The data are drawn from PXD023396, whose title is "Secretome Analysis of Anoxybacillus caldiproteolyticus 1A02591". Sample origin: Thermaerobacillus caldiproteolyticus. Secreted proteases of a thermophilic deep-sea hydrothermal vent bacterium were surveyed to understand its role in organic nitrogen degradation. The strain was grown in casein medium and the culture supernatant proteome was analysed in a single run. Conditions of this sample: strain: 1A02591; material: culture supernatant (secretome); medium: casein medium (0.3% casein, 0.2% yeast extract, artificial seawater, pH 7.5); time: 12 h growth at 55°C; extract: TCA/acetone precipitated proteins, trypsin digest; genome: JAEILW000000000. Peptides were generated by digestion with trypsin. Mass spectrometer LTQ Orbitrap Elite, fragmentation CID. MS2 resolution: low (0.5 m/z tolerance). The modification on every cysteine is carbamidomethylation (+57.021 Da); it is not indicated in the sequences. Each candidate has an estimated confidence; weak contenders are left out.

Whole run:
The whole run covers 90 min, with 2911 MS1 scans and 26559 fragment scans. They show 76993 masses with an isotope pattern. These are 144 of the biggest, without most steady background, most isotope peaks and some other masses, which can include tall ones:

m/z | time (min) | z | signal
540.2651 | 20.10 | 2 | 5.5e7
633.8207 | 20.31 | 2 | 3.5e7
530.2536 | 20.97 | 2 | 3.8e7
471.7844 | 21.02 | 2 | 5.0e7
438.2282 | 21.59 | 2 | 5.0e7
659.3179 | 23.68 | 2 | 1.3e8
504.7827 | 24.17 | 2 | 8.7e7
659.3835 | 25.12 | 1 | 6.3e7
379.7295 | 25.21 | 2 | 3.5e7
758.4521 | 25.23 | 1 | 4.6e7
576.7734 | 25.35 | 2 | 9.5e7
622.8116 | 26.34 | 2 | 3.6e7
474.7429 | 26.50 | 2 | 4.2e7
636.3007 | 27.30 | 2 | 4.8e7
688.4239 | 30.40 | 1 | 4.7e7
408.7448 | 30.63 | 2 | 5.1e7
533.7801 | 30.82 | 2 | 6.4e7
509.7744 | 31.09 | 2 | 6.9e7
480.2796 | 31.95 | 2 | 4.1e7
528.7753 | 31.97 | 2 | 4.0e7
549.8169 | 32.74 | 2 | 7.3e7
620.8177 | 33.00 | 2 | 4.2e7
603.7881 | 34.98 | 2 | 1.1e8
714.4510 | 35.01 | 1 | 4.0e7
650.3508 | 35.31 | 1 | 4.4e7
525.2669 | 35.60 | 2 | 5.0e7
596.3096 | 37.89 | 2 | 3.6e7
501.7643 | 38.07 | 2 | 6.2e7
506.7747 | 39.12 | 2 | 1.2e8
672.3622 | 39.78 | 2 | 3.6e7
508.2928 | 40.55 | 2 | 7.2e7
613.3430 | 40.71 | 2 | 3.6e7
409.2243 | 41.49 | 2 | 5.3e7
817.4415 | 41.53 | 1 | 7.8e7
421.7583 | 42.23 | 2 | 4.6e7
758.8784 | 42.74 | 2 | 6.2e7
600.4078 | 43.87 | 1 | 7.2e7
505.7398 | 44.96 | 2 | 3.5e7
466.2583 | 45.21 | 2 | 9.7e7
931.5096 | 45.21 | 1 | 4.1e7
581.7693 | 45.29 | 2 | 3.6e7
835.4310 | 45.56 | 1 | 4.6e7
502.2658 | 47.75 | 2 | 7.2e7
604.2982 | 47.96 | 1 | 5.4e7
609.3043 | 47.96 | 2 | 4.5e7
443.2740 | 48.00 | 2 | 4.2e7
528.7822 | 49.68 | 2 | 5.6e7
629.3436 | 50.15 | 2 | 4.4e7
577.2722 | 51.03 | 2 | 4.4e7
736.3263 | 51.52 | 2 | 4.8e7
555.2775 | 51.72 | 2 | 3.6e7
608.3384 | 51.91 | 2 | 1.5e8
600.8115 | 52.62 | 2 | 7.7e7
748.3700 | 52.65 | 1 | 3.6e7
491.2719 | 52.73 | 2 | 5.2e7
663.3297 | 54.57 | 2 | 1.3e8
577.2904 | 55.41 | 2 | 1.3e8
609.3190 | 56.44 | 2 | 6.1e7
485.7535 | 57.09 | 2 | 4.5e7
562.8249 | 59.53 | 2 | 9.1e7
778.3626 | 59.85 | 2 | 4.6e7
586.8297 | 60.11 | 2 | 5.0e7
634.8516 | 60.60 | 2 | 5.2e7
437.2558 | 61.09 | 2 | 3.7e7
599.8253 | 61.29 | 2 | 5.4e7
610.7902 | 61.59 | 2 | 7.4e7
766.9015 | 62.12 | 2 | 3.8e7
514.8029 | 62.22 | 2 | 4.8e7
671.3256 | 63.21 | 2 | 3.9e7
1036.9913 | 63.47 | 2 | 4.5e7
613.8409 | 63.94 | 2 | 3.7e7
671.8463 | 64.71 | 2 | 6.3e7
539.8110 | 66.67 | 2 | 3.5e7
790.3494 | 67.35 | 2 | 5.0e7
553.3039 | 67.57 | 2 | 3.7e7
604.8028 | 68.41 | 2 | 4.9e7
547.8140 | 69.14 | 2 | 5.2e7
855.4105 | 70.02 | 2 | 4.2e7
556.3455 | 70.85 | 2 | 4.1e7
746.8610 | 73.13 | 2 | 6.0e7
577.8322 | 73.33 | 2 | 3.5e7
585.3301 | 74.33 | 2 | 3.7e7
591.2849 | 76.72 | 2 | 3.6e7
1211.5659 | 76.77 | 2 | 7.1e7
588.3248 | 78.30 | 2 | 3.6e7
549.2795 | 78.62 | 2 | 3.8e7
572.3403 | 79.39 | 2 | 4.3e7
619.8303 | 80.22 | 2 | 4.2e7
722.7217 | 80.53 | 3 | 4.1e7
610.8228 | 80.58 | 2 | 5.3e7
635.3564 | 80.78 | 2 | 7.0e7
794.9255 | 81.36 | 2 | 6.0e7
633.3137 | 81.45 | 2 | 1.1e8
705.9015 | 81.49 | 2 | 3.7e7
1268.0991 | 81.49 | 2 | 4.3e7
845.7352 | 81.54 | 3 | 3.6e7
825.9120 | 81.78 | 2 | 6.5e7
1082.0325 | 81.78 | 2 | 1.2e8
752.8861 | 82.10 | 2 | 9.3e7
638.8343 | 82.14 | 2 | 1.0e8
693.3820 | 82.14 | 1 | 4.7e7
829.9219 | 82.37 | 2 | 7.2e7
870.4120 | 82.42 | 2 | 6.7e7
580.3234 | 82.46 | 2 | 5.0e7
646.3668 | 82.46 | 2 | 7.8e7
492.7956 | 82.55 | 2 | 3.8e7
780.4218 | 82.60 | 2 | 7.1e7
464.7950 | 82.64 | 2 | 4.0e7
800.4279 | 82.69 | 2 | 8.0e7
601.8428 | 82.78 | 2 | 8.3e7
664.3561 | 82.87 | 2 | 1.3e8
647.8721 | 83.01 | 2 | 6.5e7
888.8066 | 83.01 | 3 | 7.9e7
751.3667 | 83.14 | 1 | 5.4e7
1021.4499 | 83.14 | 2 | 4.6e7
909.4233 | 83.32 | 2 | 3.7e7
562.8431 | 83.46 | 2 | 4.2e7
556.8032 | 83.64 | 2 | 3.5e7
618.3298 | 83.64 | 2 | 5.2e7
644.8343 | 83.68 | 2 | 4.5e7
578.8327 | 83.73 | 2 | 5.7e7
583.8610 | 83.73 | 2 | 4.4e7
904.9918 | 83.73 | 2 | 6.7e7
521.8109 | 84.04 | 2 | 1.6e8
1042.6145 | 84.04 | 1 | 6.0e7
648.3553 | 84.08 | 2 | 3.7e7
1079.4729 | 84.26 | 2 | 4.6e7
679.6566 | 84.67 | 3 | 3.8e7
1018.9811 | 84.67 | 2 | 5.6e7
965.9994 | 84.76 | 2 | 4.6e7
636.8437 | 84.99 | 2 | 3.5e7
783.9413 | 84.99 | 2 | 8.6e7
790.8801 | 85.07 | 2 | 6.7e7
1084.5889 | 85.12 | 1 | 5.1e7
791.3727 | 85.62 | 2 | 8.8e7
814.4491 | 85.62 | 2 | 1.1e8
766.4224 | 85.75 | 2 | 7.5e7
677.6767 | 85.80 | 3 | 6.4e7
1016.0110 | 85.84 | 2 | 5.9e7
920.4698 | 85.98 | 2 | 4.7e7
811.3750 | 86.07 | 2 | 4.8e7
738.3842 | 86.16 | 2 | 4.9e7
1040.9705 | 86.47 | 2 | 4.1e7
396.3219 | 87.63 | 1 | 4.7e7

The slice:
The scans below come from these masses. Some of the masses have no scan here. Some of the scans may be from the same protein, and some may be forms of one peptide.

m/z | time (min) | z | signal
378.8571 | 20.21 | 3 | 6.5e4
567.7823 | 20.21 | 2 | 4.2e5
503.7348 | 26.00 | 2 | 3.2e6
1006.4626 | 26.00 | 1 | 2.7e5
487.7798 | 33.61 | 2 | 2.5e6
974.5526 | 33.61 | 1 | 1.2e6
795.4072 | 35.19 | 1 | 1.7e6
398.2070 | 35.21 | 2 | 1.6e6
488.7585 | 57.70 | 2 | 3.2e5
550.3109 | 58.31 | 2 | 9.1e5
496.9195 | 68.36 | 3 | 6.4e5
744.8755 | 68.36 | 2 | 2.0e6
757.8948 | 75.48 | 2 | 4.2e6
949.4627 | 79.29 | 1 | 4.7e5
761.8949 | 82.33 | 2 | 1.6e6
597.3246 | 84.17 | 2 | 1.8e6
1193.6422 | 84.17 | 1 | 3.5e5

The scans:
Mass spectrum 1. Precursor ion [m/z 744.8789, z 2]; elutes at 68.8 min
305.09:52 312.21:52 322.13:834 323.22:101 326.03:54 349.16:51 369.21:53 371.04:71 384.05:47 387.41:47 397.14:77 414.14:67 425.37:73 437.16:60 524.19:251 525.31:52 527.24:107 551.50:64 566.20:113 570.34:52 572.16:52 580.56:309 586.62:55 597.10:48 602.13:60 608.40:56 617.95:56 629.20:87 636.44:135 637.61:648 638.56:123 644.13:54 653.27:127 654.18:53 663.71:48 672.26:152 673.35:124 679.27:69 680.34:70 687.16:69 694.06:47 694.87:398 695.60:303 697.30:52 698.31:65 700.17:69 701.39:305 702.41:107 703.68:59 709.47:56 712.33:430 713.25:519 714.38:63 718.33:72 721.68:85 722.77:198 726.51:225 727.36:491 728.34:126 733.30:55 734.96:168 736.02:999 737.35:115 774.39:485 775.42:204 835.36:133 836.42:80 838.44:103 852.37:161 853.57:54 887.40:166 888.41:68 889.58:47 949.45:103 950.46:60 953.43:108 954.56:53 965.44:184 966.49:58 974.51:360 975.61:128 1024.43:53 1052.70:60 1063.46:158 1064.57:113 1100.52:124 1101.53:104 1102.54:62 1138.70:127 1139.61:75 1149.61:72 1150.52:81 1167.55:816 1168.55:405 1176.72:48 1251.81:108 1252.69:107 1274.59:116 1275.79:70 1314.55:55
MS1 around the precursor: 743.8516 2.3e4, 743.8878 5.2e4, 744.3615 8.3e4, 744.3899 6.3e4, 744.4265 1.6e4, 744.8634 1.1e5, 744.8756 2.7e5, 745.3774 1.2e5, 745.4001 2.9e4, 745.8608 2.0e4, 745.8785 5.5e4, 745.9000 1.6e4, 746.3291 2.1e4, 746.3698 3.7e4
Peaks accounted for: y2+ +FR (322.13); y3+ +D (437.16); y4+ +S (524.19); y6+ +HL (774.39); y7+ +I (887.40); y8+ +S (974.51); y10++ +GQ (580.56); y11+ +D (1274.59); y11++ (637.61); b8+ (852.37); b9+ +L (965.44); b11+ +SD (1167.55); b12+ +F (1314.55); y2-NH3+ (305.09); b3-H2O+ (312.21); b4-H2O+ (369.21); b7-H2O+ (697.30); b7-NH3+ (698.31); b8-NH3+ (835.36); b11-H2O+ (1149.61); b11-NH3+ (1150.52); p-H2O++ (736.02); y4+ iso1 (525.31); y6+ iso1 (775.42); b8-NH3+ iso1 (836.42); y7+ iso1 (888.41); b9+ iso1 (966.49); y8+ iso1 (975.61); b11+ iso1 (1168.55); y11+ iso1 (1275.79)
Best match: TIDGQSIHLSDFR, 0.99
Source protein: Peroxiredoxin (HNR31_002267, A0A7V9Z7I8, Thermaerobacillus caldiproteolyticus)

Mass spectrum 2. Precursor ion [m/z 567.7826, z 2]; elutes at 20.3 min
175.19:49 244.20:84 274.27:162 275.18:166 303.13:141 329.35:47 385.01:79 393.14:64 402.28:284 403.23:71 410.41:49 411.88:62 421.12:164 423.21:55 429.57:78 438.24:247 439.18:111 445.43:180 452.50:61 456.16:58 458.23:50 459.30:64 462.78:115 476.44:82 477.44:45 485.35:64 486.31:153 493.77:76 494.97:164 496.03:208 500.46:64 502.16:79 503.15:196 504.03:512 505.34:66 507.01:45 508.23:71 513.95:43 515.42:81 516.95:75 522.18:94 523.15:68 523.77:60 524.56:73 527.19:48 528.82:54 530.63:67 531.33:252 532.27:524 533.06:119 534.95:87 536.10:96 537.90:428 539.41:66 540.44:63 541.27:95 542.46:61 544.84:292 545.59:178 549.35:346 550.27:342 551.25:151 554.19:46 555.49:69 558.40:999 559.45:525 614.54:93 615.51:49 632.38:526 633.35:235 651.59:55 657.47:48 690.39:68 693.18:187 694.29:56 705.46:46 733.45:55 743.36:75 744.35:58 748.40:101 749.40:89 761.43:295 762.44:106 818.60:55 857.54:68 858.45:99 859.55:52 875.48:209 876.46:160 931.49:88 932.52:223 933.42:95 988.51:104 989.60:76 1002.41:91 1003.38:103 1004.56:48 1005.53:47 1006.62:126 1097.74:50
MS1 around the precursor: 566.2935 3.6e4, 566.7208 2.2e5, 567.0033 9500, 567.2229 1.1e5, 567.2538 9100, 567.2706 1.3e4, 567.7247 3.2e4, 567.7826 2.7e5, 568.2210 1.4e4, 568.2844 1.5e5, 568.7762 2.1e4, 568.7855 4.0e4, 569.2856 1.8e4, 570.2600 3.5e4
Peaks accounted for: y2+ +RK (303.13); y3+ +V (402.28); y4+ +E (531.33); y5+ +T (632.38); y6+ +E (761.43); y7+ +N (875.48); y7++ (438.24); y8+ +M (1006.62); y8++ (504.03); y9++ +G (532.27); b5+ (503.15); y6-H2O+ (743.36); y7-H2O+ (857.54); y7-NH3+ (858.45); b9++ or y8-H2O++ (494.97); b9+ or y8-H2O+ (988.51); p-H2O++ (558.40); y3+ iso1 (403.23); y5+ iso1 (633.35); y6+ iso1 (762.44); y7-NH3+ iso1 (859.55)
Best match: AGMNETEVRK, 0.99
Source protein: Enoyl-CoA hydratase/carnithine racemase (HNR31_002151, A0A7W0BYV6, Thermaerobacillus caldiproteolyticus)

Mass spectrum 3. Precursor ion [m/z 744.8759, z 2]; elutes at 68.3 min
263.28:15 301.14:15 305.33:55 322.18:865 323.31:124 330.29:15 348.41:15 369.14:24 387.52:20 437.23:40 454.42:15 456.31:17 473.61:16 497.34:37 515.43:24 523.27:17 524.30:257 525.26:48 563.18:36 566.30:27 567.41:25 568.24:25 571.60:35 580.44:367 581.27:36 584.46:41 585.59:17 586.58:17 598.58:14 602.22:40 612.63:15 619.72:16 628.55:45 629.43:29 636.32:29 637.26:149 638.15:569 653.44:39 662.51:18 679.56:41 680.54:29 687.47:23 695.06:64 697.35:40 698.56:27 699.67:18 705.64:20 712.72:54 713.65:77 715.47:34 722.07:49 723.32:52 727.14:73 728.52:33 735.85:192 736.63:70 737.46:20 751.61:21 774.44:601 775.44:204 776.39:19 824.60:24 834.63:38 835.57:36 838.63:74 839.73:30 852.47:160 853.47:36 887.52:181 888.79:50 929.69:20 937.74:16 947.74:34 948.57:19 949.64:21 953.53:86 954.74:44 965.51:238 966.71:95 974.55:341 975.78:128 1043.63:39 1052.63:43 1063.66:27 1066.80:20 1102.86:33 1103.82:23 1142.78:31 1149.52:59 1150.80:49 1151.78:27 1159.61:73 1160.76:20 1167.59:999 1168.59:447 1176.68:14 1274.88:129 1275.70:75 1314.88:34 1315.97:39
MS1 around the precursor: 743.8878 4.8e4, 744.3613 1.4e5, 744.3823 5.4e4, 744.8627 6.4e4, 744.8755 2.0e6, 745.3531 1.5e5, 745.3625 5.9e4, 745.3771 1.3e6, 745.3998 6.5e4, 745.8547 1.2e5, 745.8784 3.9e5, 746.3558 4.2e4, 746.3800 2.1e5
The same precursor as scan 1. The peaks in common include scan 1's b11+, y2+, y3+, y4+, y6+, y7+, y8+ and y10++.
Peaks accounted for: y2+ +FR (322.18); y3+ +D (437.23); y4+ +S (524.30); y5+ +L (637.26); y6+ +H (774.44); y7+ +I (887.52); y8+ +S (974.55); y10+ +GQ (1159.61); y10++ (580.44); y11++ +D (638.15); b5+ (515.43); b7+ +SI (715.47); b8+ +H (852.47); b9+ +L (965.51); b10+ +S (1052.63); b11+ +D (1167.59); b4-H2O+ (369.14); b5-H2O+ (497.34); b7-H2O+ (697.35); b11-H2O+ (1149.52); p-H2O++ (735.85); y4+ iso1 (525.26); y6+ iso1 (775.44); b8+ iso1 (853.47); y10+ iso1 (1160.76); b11+ iso1 (1168.59)
Best match: TIDGQSIHLSDFR, 0.99
Source protein: Peroxiredoxin (HNR31_002267, A0A7V9Z7I8, Thermaerobacillus caldiproteolyticus)

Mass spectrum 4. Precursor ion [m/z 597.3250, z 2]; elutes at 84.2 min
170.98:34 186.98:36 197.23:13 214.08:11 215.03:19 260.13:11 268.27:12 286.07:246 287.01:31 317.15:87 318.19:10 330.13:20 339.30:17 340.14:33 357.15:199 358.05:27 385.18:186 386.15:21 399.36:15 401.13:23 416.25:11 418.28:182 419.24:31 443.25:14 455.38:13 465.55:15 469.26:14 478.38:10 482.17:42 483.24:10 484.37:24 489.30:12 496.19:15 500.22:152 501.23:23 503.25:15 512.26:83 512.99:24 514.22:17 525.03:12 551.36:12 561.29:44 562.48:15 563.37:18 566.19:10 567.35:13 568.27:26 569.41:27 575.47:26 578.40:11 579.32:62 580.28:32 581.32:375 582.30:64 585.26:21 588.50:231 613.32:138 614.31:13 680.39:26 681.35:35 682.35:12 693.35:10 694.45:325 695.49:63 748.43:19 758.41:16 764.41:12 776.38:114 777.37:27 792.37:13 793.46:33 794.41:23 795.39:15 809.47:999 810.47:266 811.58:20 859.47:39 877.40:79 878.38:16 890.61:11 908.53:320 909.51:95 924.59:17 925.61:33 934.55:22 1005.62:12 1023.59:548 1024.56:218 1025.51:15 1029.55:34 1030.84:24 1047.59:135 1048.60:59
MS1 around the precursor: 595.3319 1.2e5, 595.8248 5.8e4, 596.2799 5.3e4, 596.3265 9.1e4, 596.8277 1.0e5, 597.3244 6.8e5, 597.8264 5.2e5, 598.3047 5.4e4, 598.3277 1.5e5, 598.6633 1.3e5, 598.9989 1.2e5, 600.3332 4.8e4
Peaks accounted for: y3+ +GLK (317.15); y4+ +T (418.28); y5+ +Y (581.32); y6+ +L (694.45); y7+ +D (809.47); y8+ +V (908.53); y9+ +D (1023.59); y9++ (512.26); b2+ +GL (170.98); b3+ +D (286.07); b4+ +V (385.18); b5+ +D (500.22); b6+ +L (613.32); b7+ +Y (776.38); b8+ +T (877.40); b9+ +G (934.55); b10+ +L (1047.59); b5-H2O+ (482.17); b8-H2O+ (859.47); b10-H2O+ (1029.55); a4+ (357.15); p-H2O++ (588.50); b4+ iso1 (386.15); y4+ iso1 (419.24); b5-H2O+ iso1 (483.24); b5+ iso1 (501.23); y5+ iso1 (582.30); b6+ iso1 (614.31); y6+ iso1 (695.49); b7+ iso1 (777.37); y7+ iso1 (810.47); b8+ iso1 (878.38); y8+ iso1 (909.51); y9+ iso1 (1024.56); b10+ iso1 (1048.60)
Best match: GLDVDLYTGLK, 0.99
Source protein: Enoyl-CoA hydratase/carnithine racemase (HNR31_002151, A0A7W0BYV6, Thermaerobacillus caldiproteolyticus)

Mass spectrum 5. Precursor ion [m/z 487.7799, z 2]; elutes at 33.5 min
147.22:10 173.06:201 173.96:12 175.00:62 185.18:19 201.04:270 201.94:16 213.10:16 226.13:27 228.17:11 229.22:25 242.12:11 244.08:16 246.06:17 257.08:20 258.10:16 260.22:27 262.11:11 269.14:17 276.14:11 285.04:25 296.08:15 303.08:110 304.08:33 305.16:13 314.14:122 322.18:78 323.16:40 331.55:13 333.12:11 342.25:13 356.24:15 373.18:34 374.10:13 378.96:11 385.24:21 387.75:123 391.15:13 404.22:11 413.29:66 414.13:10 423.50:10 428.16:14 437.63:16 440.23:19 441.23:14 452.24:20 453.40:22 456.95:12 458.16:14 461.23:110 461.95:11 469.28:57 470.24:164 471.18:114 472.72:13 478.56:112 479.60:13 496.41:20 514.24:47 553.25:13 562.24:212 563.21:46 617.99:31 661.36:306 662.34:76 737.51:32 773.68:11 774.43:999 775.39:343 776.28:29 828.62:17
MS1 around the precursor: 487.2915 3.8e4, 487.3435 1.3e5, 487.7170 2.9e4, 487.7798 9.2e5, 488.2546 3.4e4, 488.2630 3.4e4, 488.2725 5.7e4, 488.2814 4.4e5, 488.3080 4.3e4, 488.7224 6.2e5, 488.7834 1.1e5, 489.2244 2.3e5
Peaks accounted for: y5+ (461.23); y6+ +T (562.24); y7+ +V (661.36); y8+ +I (774.43); y8++ (387.75); b2+ +TV (201.04); b3+ +I (314.14); b4+ +V (413.29); b5+ +T (514.24); a2+ (173.06); a4+ (385.24); p-H2O++ (478.56); b4+ iso1 (414.13); y6+ iso1 (563.21); y7+ iso1 (662.34); y8+ iso1 (775.39)
Best match: TVIVTGAGEK, 0.99
Source protein: Enoyl-CoA hydratase/carnithine racemase (HNR31_002151, A0A7W0BYV6, Thermaerobacillus caldiproteolyticus)

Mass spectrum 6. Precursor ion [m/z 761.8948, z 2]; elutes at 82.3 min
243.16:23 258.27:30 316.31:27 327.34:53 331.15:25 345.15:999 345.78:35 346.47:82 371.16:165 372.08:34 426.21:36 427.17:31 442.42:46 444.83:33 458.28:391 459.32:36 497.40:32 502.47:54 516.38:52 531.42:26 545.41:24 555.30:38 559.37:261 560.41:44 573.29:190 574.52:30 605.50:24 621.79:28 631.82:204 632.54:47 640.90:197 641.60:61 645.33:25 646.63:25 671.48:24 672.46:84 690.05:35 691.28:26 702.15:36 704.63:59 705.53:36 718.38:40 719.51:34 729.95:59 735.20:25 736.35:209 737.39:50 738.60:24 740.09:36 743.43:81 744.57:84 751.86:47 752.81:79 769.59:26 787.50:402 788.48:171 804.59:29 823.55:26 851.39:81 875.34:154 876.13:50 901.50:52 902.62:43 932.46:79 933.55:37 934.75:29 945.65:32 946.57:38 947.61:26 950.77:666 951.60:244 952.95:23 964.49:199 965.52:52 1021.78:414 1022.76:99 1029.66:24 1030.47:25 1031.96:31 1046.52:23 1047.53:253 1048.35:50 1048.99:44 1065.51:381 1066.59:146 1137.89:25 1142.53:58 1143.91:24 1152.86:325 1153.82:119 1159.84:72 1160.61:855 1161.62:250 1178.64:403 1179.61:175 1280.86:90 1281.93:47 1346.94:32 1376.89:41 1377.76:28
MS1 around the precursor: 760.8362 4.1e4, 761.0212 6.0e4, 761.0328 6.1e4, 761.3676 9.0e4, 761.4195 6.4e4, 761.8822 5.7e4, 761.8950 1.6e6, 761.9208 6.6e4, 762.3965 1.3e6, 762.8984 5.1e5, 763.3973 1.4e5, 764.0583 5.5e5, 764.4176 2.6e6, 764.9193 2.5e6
Peaks accounted for: y3+ +PTK (345.15); y4+ +I (458.28); y5+ +T (559.37); y6+ +I (672.46); y7+ +D (787.50); y8+ +Y (950.77); y9+ +A (1021.78); y10+ +M (1152.86); y11+ +Q (1280.86); y11++ (640.90); b2+ +IE (243.16); b3+ +Q (371.16); b5+ +MA (573.29); b6+ +Y (736.35); b7+ +D (851.39); b8+ +I (964.49); b9+ +T (1065.51); b10+ +I (1178.64); y8-H2O+ (932.46); y11-H2O++ (631.82); b5-H2O+ (555.30); b6-H2O+ (718.38); b9-H2O+ (1047.53); b10-H2O+ (1160.61); b3+ iso1 (372.08); y4+ iso1 (459.32); y5+ iso1 (560.41); b6+ iso1 (737.39); y7+ iso1 (788.48); y8+ iso1 (951.60); b8+ iso1 (965.52); y9+ iso1 (1022.76); b9-H2O+ iso1 (1048.35); b9+ iso1 (1066.59); y10+ iso1 (1153.82); b10+ iso1 (1179.61); y11+ iso1 (1281.93)
Best match: IEQMAYDITIPTK, 0.99
Source protein: Enoyl-CoA hydratase/carnithine racemase (HNR31_002151, A0A7W0BYV6, Thermaerobacillus caldiproteolyticus)

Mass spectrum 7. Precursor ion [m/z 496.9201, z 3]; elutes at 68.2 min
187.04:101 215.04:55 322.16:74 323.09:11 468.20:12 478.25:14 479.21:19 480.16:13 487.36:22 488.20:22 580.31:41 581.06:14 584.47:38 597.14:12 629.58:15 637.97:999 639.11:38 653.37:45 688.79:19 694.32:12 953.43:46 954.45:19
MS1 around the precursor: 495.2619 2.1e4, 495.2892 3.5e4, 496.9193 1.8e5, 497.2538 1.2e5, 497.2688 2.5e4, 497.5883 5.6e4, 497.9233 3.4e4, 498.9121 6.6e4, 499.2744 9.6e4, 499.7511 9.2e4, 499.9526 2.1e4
Same neutral mass as scan 3, in a different charge state and at about the same time. The peaks in common include scan 3's y2+, y10++ and y11++.
Peaks accounted for: y2+ +FR (322.16); y8++ (488.20); y10++ +GQ (580.31); y11++ +D (637.97); b2+ +TI (215.04); b11++ (584.47); a2+ (187.04)
Best match: TIDGQSIHLSDFR, 0.90
Source protein: Peroxiredoxin (HNR31_002267, A0A7V9Z7I8, Thermaerobacillus caldiproteolyticus)

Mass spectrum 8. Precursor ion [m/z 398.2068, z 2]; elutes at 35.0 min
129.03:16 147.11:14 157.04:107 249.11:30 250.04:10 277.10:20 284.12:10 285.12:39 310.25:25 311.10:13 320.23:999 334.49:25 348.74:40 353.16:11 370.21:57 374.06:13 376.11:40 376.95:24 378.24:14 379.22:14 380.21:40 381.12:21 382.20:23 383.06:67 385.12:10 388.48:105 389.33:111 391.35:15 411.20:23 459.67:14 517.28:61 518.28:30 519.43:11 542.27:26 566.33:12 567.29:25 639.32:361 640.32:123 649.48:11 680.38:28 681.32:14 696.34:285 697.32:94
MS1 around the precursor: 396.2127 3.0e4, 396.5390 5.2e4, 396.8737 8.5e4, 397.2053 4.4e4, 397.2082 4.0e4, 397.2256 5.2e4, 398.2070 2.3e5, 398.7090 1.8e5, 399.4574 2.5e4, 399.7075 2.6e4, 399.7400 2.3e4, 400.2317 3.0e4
Peaks accounted for: y1+ +K (147.11); y2+ +Y (310.25); y3+ +T (411.20); y4+ +M (542.27); y5+ +P (639.32); y5++ (320.23); y6+ +G (696.34); y6++ (348.74); b2+ +VG (157.04); p-H2O++ (389.33); y5+ iso1 (640.32); y6+ iso1 (697.32)
Best match: VGPMTYK, 0.99
Source protein: Peroxiredoxin (HNR31_002267, A0A7V9Z7I8, Thermaerobacillus caldiproteolyticus)

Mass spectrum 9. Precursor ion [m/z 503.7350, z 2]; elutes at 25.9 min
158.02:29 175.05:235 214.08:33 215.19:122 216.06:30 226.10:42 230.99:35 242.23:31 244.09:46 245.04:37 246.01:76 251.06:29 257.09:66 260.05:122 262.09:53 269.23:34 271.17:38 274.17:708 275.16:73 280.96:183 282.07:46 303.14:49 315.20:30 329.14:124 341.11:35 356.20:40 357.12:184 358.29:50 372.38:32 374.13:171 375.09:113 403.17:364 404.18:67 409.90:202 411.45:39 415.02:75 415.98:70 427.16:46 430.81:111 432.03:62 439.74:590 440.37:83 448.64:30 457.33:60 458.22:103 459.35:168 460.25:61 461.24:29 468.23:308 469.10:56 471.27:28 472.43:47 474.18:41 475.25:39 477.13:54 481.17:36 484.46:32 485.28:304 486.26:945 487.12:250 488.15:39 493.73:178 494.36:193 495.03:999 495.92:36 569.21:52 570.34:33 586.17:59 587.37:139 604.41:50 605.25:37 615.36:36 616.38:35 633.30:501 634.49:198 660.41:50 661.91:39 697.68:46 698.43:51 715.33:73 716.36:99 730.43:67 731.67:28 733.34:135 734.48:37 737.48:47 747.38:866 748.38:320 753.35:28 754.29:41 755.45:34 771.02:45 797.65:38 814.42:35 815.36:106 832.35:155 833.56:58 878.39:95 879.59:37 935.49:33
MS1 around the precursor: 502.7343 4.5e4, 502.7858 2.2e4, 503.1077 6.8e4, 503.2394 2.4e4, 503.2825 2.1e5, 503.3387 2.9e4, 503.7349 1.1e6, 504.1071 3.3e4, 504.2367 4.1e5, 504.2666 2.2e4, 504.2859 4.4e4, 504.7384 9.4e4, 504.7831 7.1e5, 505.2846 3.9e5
Relative to scan 2, this peptide measures about 128.10 Da lighter. Moved by the same mass: scan 2's y2+ to 175.05 (y1+ here), y3+ to 274.17 (y2+ here), y4+ to 403.17 (y3+ here), y6+ to 633.30 (y5+ here), y7+ to 747.38 (y6+ here).
Peaks accounted for: y1+ +R (175.05); y2+ +V (274.17); y3+ +E (403.17); y5+ +ET (633.30); y6+ +N (747.38); y7+ +M (878.39); y7++ (439.74); y8+ +G (935.49); y8++ (468.23); b3+ +AGM (260.05); b4+ +N (374.13); b7+ +ETE (733.34); b8+ +V (832.35); y5-H2O+ (615.36); y7-H2O++ (430.81); y8-H2O++ (459.35); b4-H2O+ (356.20); b4-NH3+ (357.12); b6-H2O+ (586.17); b7-H2O+ (715.33); b8-H2O+ (814.42); b8-NH3+ (815.36); p-H2O++ (495.03); b4-NH3+ iso1 (358.29); y3+ iso1 (404.18); y5+ iso1 (634.49); b7+ iso1 (734.48); y6+ iso1 (748.38); y7+ iso1 (879.59)
Best match: AGMNETEVR, 0.98
Source protein: Enoyl-CoA hydratase/carnithine racemase (HNR31_002151, A0A7W0BYV6, Thermaerobacillus caldiproteolyticus)

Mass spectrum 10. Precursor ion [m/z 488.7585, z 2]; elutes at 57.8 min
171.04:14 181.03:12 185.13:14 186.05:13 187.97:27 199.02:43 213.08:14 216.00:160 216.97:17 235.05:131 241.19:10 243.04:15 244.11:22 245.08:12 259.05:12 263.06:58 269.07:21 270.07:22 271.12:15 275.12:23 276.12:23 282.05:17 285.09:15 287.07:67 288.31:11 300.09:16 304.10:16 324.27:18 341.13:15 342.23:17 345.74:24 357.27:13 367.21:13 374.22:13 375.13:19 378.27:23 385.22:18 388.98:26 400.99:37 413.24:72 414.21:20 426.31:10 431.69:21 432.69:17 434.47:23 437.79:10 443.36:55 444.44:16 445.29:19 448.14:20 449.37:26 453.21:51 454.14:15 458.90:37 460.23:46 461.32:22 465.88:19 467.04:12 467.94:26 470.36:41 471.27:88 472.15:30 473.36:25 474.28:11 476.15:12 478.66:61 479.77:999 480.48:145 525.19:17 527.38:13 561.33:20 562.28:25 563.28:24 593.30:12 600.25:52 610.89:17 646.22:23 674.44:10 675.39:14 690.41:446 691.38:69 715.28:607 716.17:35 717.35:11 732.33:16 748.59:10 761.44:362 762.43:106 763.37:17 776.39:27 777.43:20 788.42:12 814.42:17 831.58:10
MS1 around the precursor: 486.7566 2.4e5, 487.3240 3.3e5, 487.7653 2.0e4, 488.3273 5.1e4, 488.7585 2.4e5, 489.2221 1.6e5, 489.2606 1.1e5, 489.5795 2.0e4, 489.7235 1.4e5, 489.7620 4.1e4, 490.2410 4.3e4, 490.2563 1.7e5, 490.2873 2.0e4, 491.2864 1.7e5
Peaks accounted for: y6+ (690.41); y7+ +A (761.44); b2+ +NT (216.00); b3+ +A (287.07); b6+ +PDF (646.22); b2-NH3+ (199.02); b3-H2O+ (269.07); b3-NH3+ (270.07); a2+ (187.97); a5+ (471.27); p-H2O++ (479.77); y6+ iso1 (691.38); y7+ iso1 (762.43)
Best match: NTAPDFALK, 0.95
Source protein: Peroxiredoxin (HNR31_002267, A0A7V9Z7I8, Thermaerobacillus caldiproteolyticus)

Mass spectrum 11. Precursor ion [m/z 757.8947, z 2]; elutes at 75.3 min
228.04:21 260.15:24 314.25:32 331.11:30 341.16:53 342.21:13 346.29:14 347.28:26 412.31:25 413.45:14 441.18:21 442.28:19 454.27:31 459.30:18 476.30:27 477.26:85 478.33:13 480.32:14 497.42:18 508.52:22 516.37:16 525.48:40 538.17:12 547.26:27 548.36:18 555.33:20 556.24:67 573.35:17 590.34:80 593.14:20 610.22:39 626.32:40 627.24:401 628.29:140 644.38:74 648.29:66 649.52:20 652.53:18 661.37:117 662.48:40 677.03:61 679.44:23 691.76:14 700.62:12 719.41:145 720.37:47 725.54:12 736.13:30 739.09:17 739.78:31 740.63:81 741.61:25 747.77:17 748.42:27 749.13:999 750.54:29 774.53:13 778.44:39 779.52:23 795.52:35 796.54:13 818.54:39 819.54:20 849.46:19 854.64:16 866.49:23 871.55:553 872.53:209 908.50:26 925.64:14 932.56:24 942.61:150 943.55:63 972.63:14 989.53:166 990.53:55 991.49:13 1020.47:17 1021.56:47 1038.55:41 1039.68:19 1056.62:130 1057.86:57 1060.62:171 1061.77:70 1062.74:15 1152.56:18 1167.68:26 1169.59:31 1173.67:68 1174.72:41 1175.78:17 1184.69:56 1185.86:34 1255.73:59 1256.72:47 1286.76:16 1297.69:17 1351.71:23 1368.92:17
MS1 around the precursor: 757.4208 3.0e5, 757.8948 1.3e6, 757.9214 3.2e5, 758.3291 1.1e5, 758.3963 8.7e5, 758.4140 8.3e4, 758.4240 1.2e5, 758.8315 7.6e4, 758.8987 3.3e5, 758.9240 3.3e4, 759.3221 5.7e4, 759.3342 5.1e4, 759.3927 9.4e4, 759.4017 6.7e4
Peaks accounted for: y3+ +QAK (346.29); y4+ +M (477.26); y5+ +L (590.34); y6+ +A (661.37); y8+ +PI (871.55); y9+ +A (942.61); y10+ +N (1056.62); y11+ +Q (1184.69); y12+ +A (1255.73); b2+ +QM (260.15); b3+ +A (331.11); b10+ (1038.55); b11+ +M (1169.59); b12+ +Q (1297.69); y11-NH3+ (1167.68); b3-NH3+ (314.25); b4-H2O+ (441.18); b5-H2O+ (555.33); b5-NH3+ (556.24); b6-H2O+ (626.32); b6-NH3+ (627.24); b9-NH3+ (908.50); b10-NH3+ (1021.56); b13-NH3+ (1351.71); p-H2O++ (749.13); y4+ iso1 (478.33); b6-NH3+ iso1 (628.29); y6+ iso1 (662.48); y8+ iso1 (872.53); y9+ iso1 (943.55); y11+ iso1 (1185.86); y12+ iso1 (1256.72)
Best match: QMAQNAPIALMQAK, 0.99
Source protein: Enoyl-CoA hydratase/carnithine racemase (HNR31_002151, A0A7W0BYV6, Thermaerobacillus caldiproteolyticus)

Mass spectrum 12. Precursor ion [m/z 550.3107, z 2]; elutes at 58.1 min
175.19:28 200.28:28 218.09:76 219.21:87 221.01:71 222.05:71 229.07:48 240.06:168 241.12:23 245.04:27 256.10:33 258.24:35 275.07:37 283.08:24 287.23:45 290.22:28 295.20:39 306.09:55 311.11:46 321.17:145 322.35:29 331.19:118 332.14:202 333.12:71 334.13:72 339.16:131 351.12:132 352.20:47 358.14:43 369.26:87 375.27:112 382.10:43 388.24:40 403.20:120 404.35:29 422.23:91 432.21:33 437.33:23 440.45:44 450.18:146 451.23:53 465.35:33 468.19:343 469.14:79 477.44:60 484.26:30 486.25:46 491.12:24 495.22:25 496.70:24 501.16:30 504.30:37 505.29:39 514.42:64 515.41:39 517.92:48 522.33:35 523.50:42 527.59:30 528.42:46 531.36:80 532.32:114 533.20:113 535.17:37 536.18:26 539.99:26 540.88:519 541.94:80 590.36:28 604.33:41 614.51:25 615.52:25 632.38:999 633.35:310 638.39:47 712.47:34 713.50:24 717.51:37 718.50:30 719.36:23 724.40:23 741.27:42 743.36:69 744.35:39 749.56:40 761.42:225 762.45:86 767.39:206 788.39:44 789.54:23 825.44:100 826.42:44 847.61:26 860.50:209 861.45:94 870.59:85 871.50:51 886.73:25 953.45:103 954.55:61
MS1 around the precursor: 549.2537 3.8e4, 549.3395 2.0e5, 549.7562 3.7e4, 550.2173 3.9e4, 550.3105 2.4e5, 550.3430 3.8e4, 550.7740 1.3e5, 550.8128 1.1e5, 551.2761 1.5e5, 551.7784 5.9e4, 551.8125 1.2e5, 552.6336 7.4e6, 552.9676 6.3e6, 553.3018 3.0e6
Peaks accounted for: y2+ +QK (275.07); y3+ +I (388.24); y5+ +PF (632.38); y6+ +E (761.42); y7+ +V (860.50); b2+ +[Gln->pyro-Glu]-QK (240.06); b3+ +V (339.16); b4+ +E (468.19); b7+ +PFI (825.44); b8+ +Q (953.45); y6-H2O+ (743.36); b2-H2O+ (222.05); b3-H2O+ (321.17); b4-H2O+ (450.18); a3+ (311.11); p-H2O++ (540.88); b4+ iso1 (469.14); y5+ iso1 (633.35); y6+ iso1 (762.45); b7+ iso1 (826.42); y7+ iso1 (861.45); b8+ iso1 (954.55)
Best match: [Gln->pyro-Glu]-QKVEPFIQK, 0.99
Source protein: Peroxiredoxin (HNR31_002267, A0A7V9Z7I8, Thermaerobacillus caldiproteolyticus)

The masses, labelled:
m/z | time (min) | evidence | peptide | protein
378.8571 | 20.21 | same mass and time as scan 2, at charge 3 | AGMNETEVRK | Enoyl-CoA hydratase/carnithine racemase (A0A7W0BYV6)
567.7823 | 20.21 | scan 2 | AGMNETEVRK | Enoyl-CoA hydratase/carnithine racemase (A0A7W0BYV6)
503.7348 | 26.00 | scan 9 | AGMNETEVR | Enoyl-CoA hydratase/carnithine racemase (A0A7W0BYV6)
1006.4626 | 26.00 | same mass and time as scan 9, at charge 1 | AGMNETEVR | Enoyl-CoA hydratase/carnithine racemase (A0A7W0BYV6)
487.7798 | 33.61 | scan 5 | TVIVTGAGEK | Enoyl-CoA hydratase/carnithine racemase (A0A7W0BYV6)
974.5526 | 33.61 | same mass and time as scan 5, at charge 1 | TVIVTGAGEK | Enoyl-CoA hydratase/carnithine racemase (A0A7W0BYV6)
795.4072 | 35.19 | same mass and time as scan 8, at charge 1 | VGPMTYK | Peroxiredoxin (A0A7V9Z7I8)
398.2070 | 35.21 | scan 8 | VGPMTYK | Peroxiredoxin (A0A7V9Z7I8)
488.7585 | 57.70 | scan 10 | NTAPDFALK | Peroxiredoxin (A0A7V9Z7I8)
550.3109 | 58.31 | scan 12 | [Gln->pyro-Glu]-QKVEPFIQK | Peroxiredoxin (A0A7V9Z7I8)
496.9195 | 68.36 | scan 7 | TIDGQSIHLSDFR | Peroxiredoxin (A0A7V9Z7I8)
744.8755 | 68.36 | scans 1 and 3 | TIDGQSIHLSDFR | Peroxiredoxin (A0A7V9Z7I8)
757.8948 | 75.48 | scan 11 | QMAQNAPIALMQAK | Enoyl-CoA hydratase/carnithine racemase (A0A7W0BYV6)
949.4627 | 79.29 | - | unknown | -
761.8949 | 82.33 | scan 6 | IEQMAYDITIPTK | Enoyl-CoA hydratase/carnithine racemase (A0A7W0BYV6)
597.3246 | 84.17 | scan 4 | GLDVDLYTGLK | Enoyl-CoA hydratase/carnithine racemase (A0A7W0BYV6)
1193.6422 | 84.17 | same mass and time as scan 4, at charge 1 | GLDVDLYTGLK | Enoyl-CoA hydratase/carnithine racemase (A0A7W0BYV6)

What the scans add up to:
- Scans 1, 3, 7, 8, 10 and 12: 4 peptides of Peroxiredoxin (HNR31_002267, A0A7V9Z7I8, Thermaerobacillus caldiproteolyticus). These scans cover residues 36-57, 105-113 and 154-160 of its 170 residues.
- Scans 2, 4, 5, 6, 9 and 11: 6 peptides of Enoyl-CoA hydratase/carnithine racemase (HNR31_002151, A0A7W0BYV6, Thermaerobacillus caldiproteolyticus). These scans cover residues 51-60, 72-81, 198-211 and 217-240 of its 260 residues.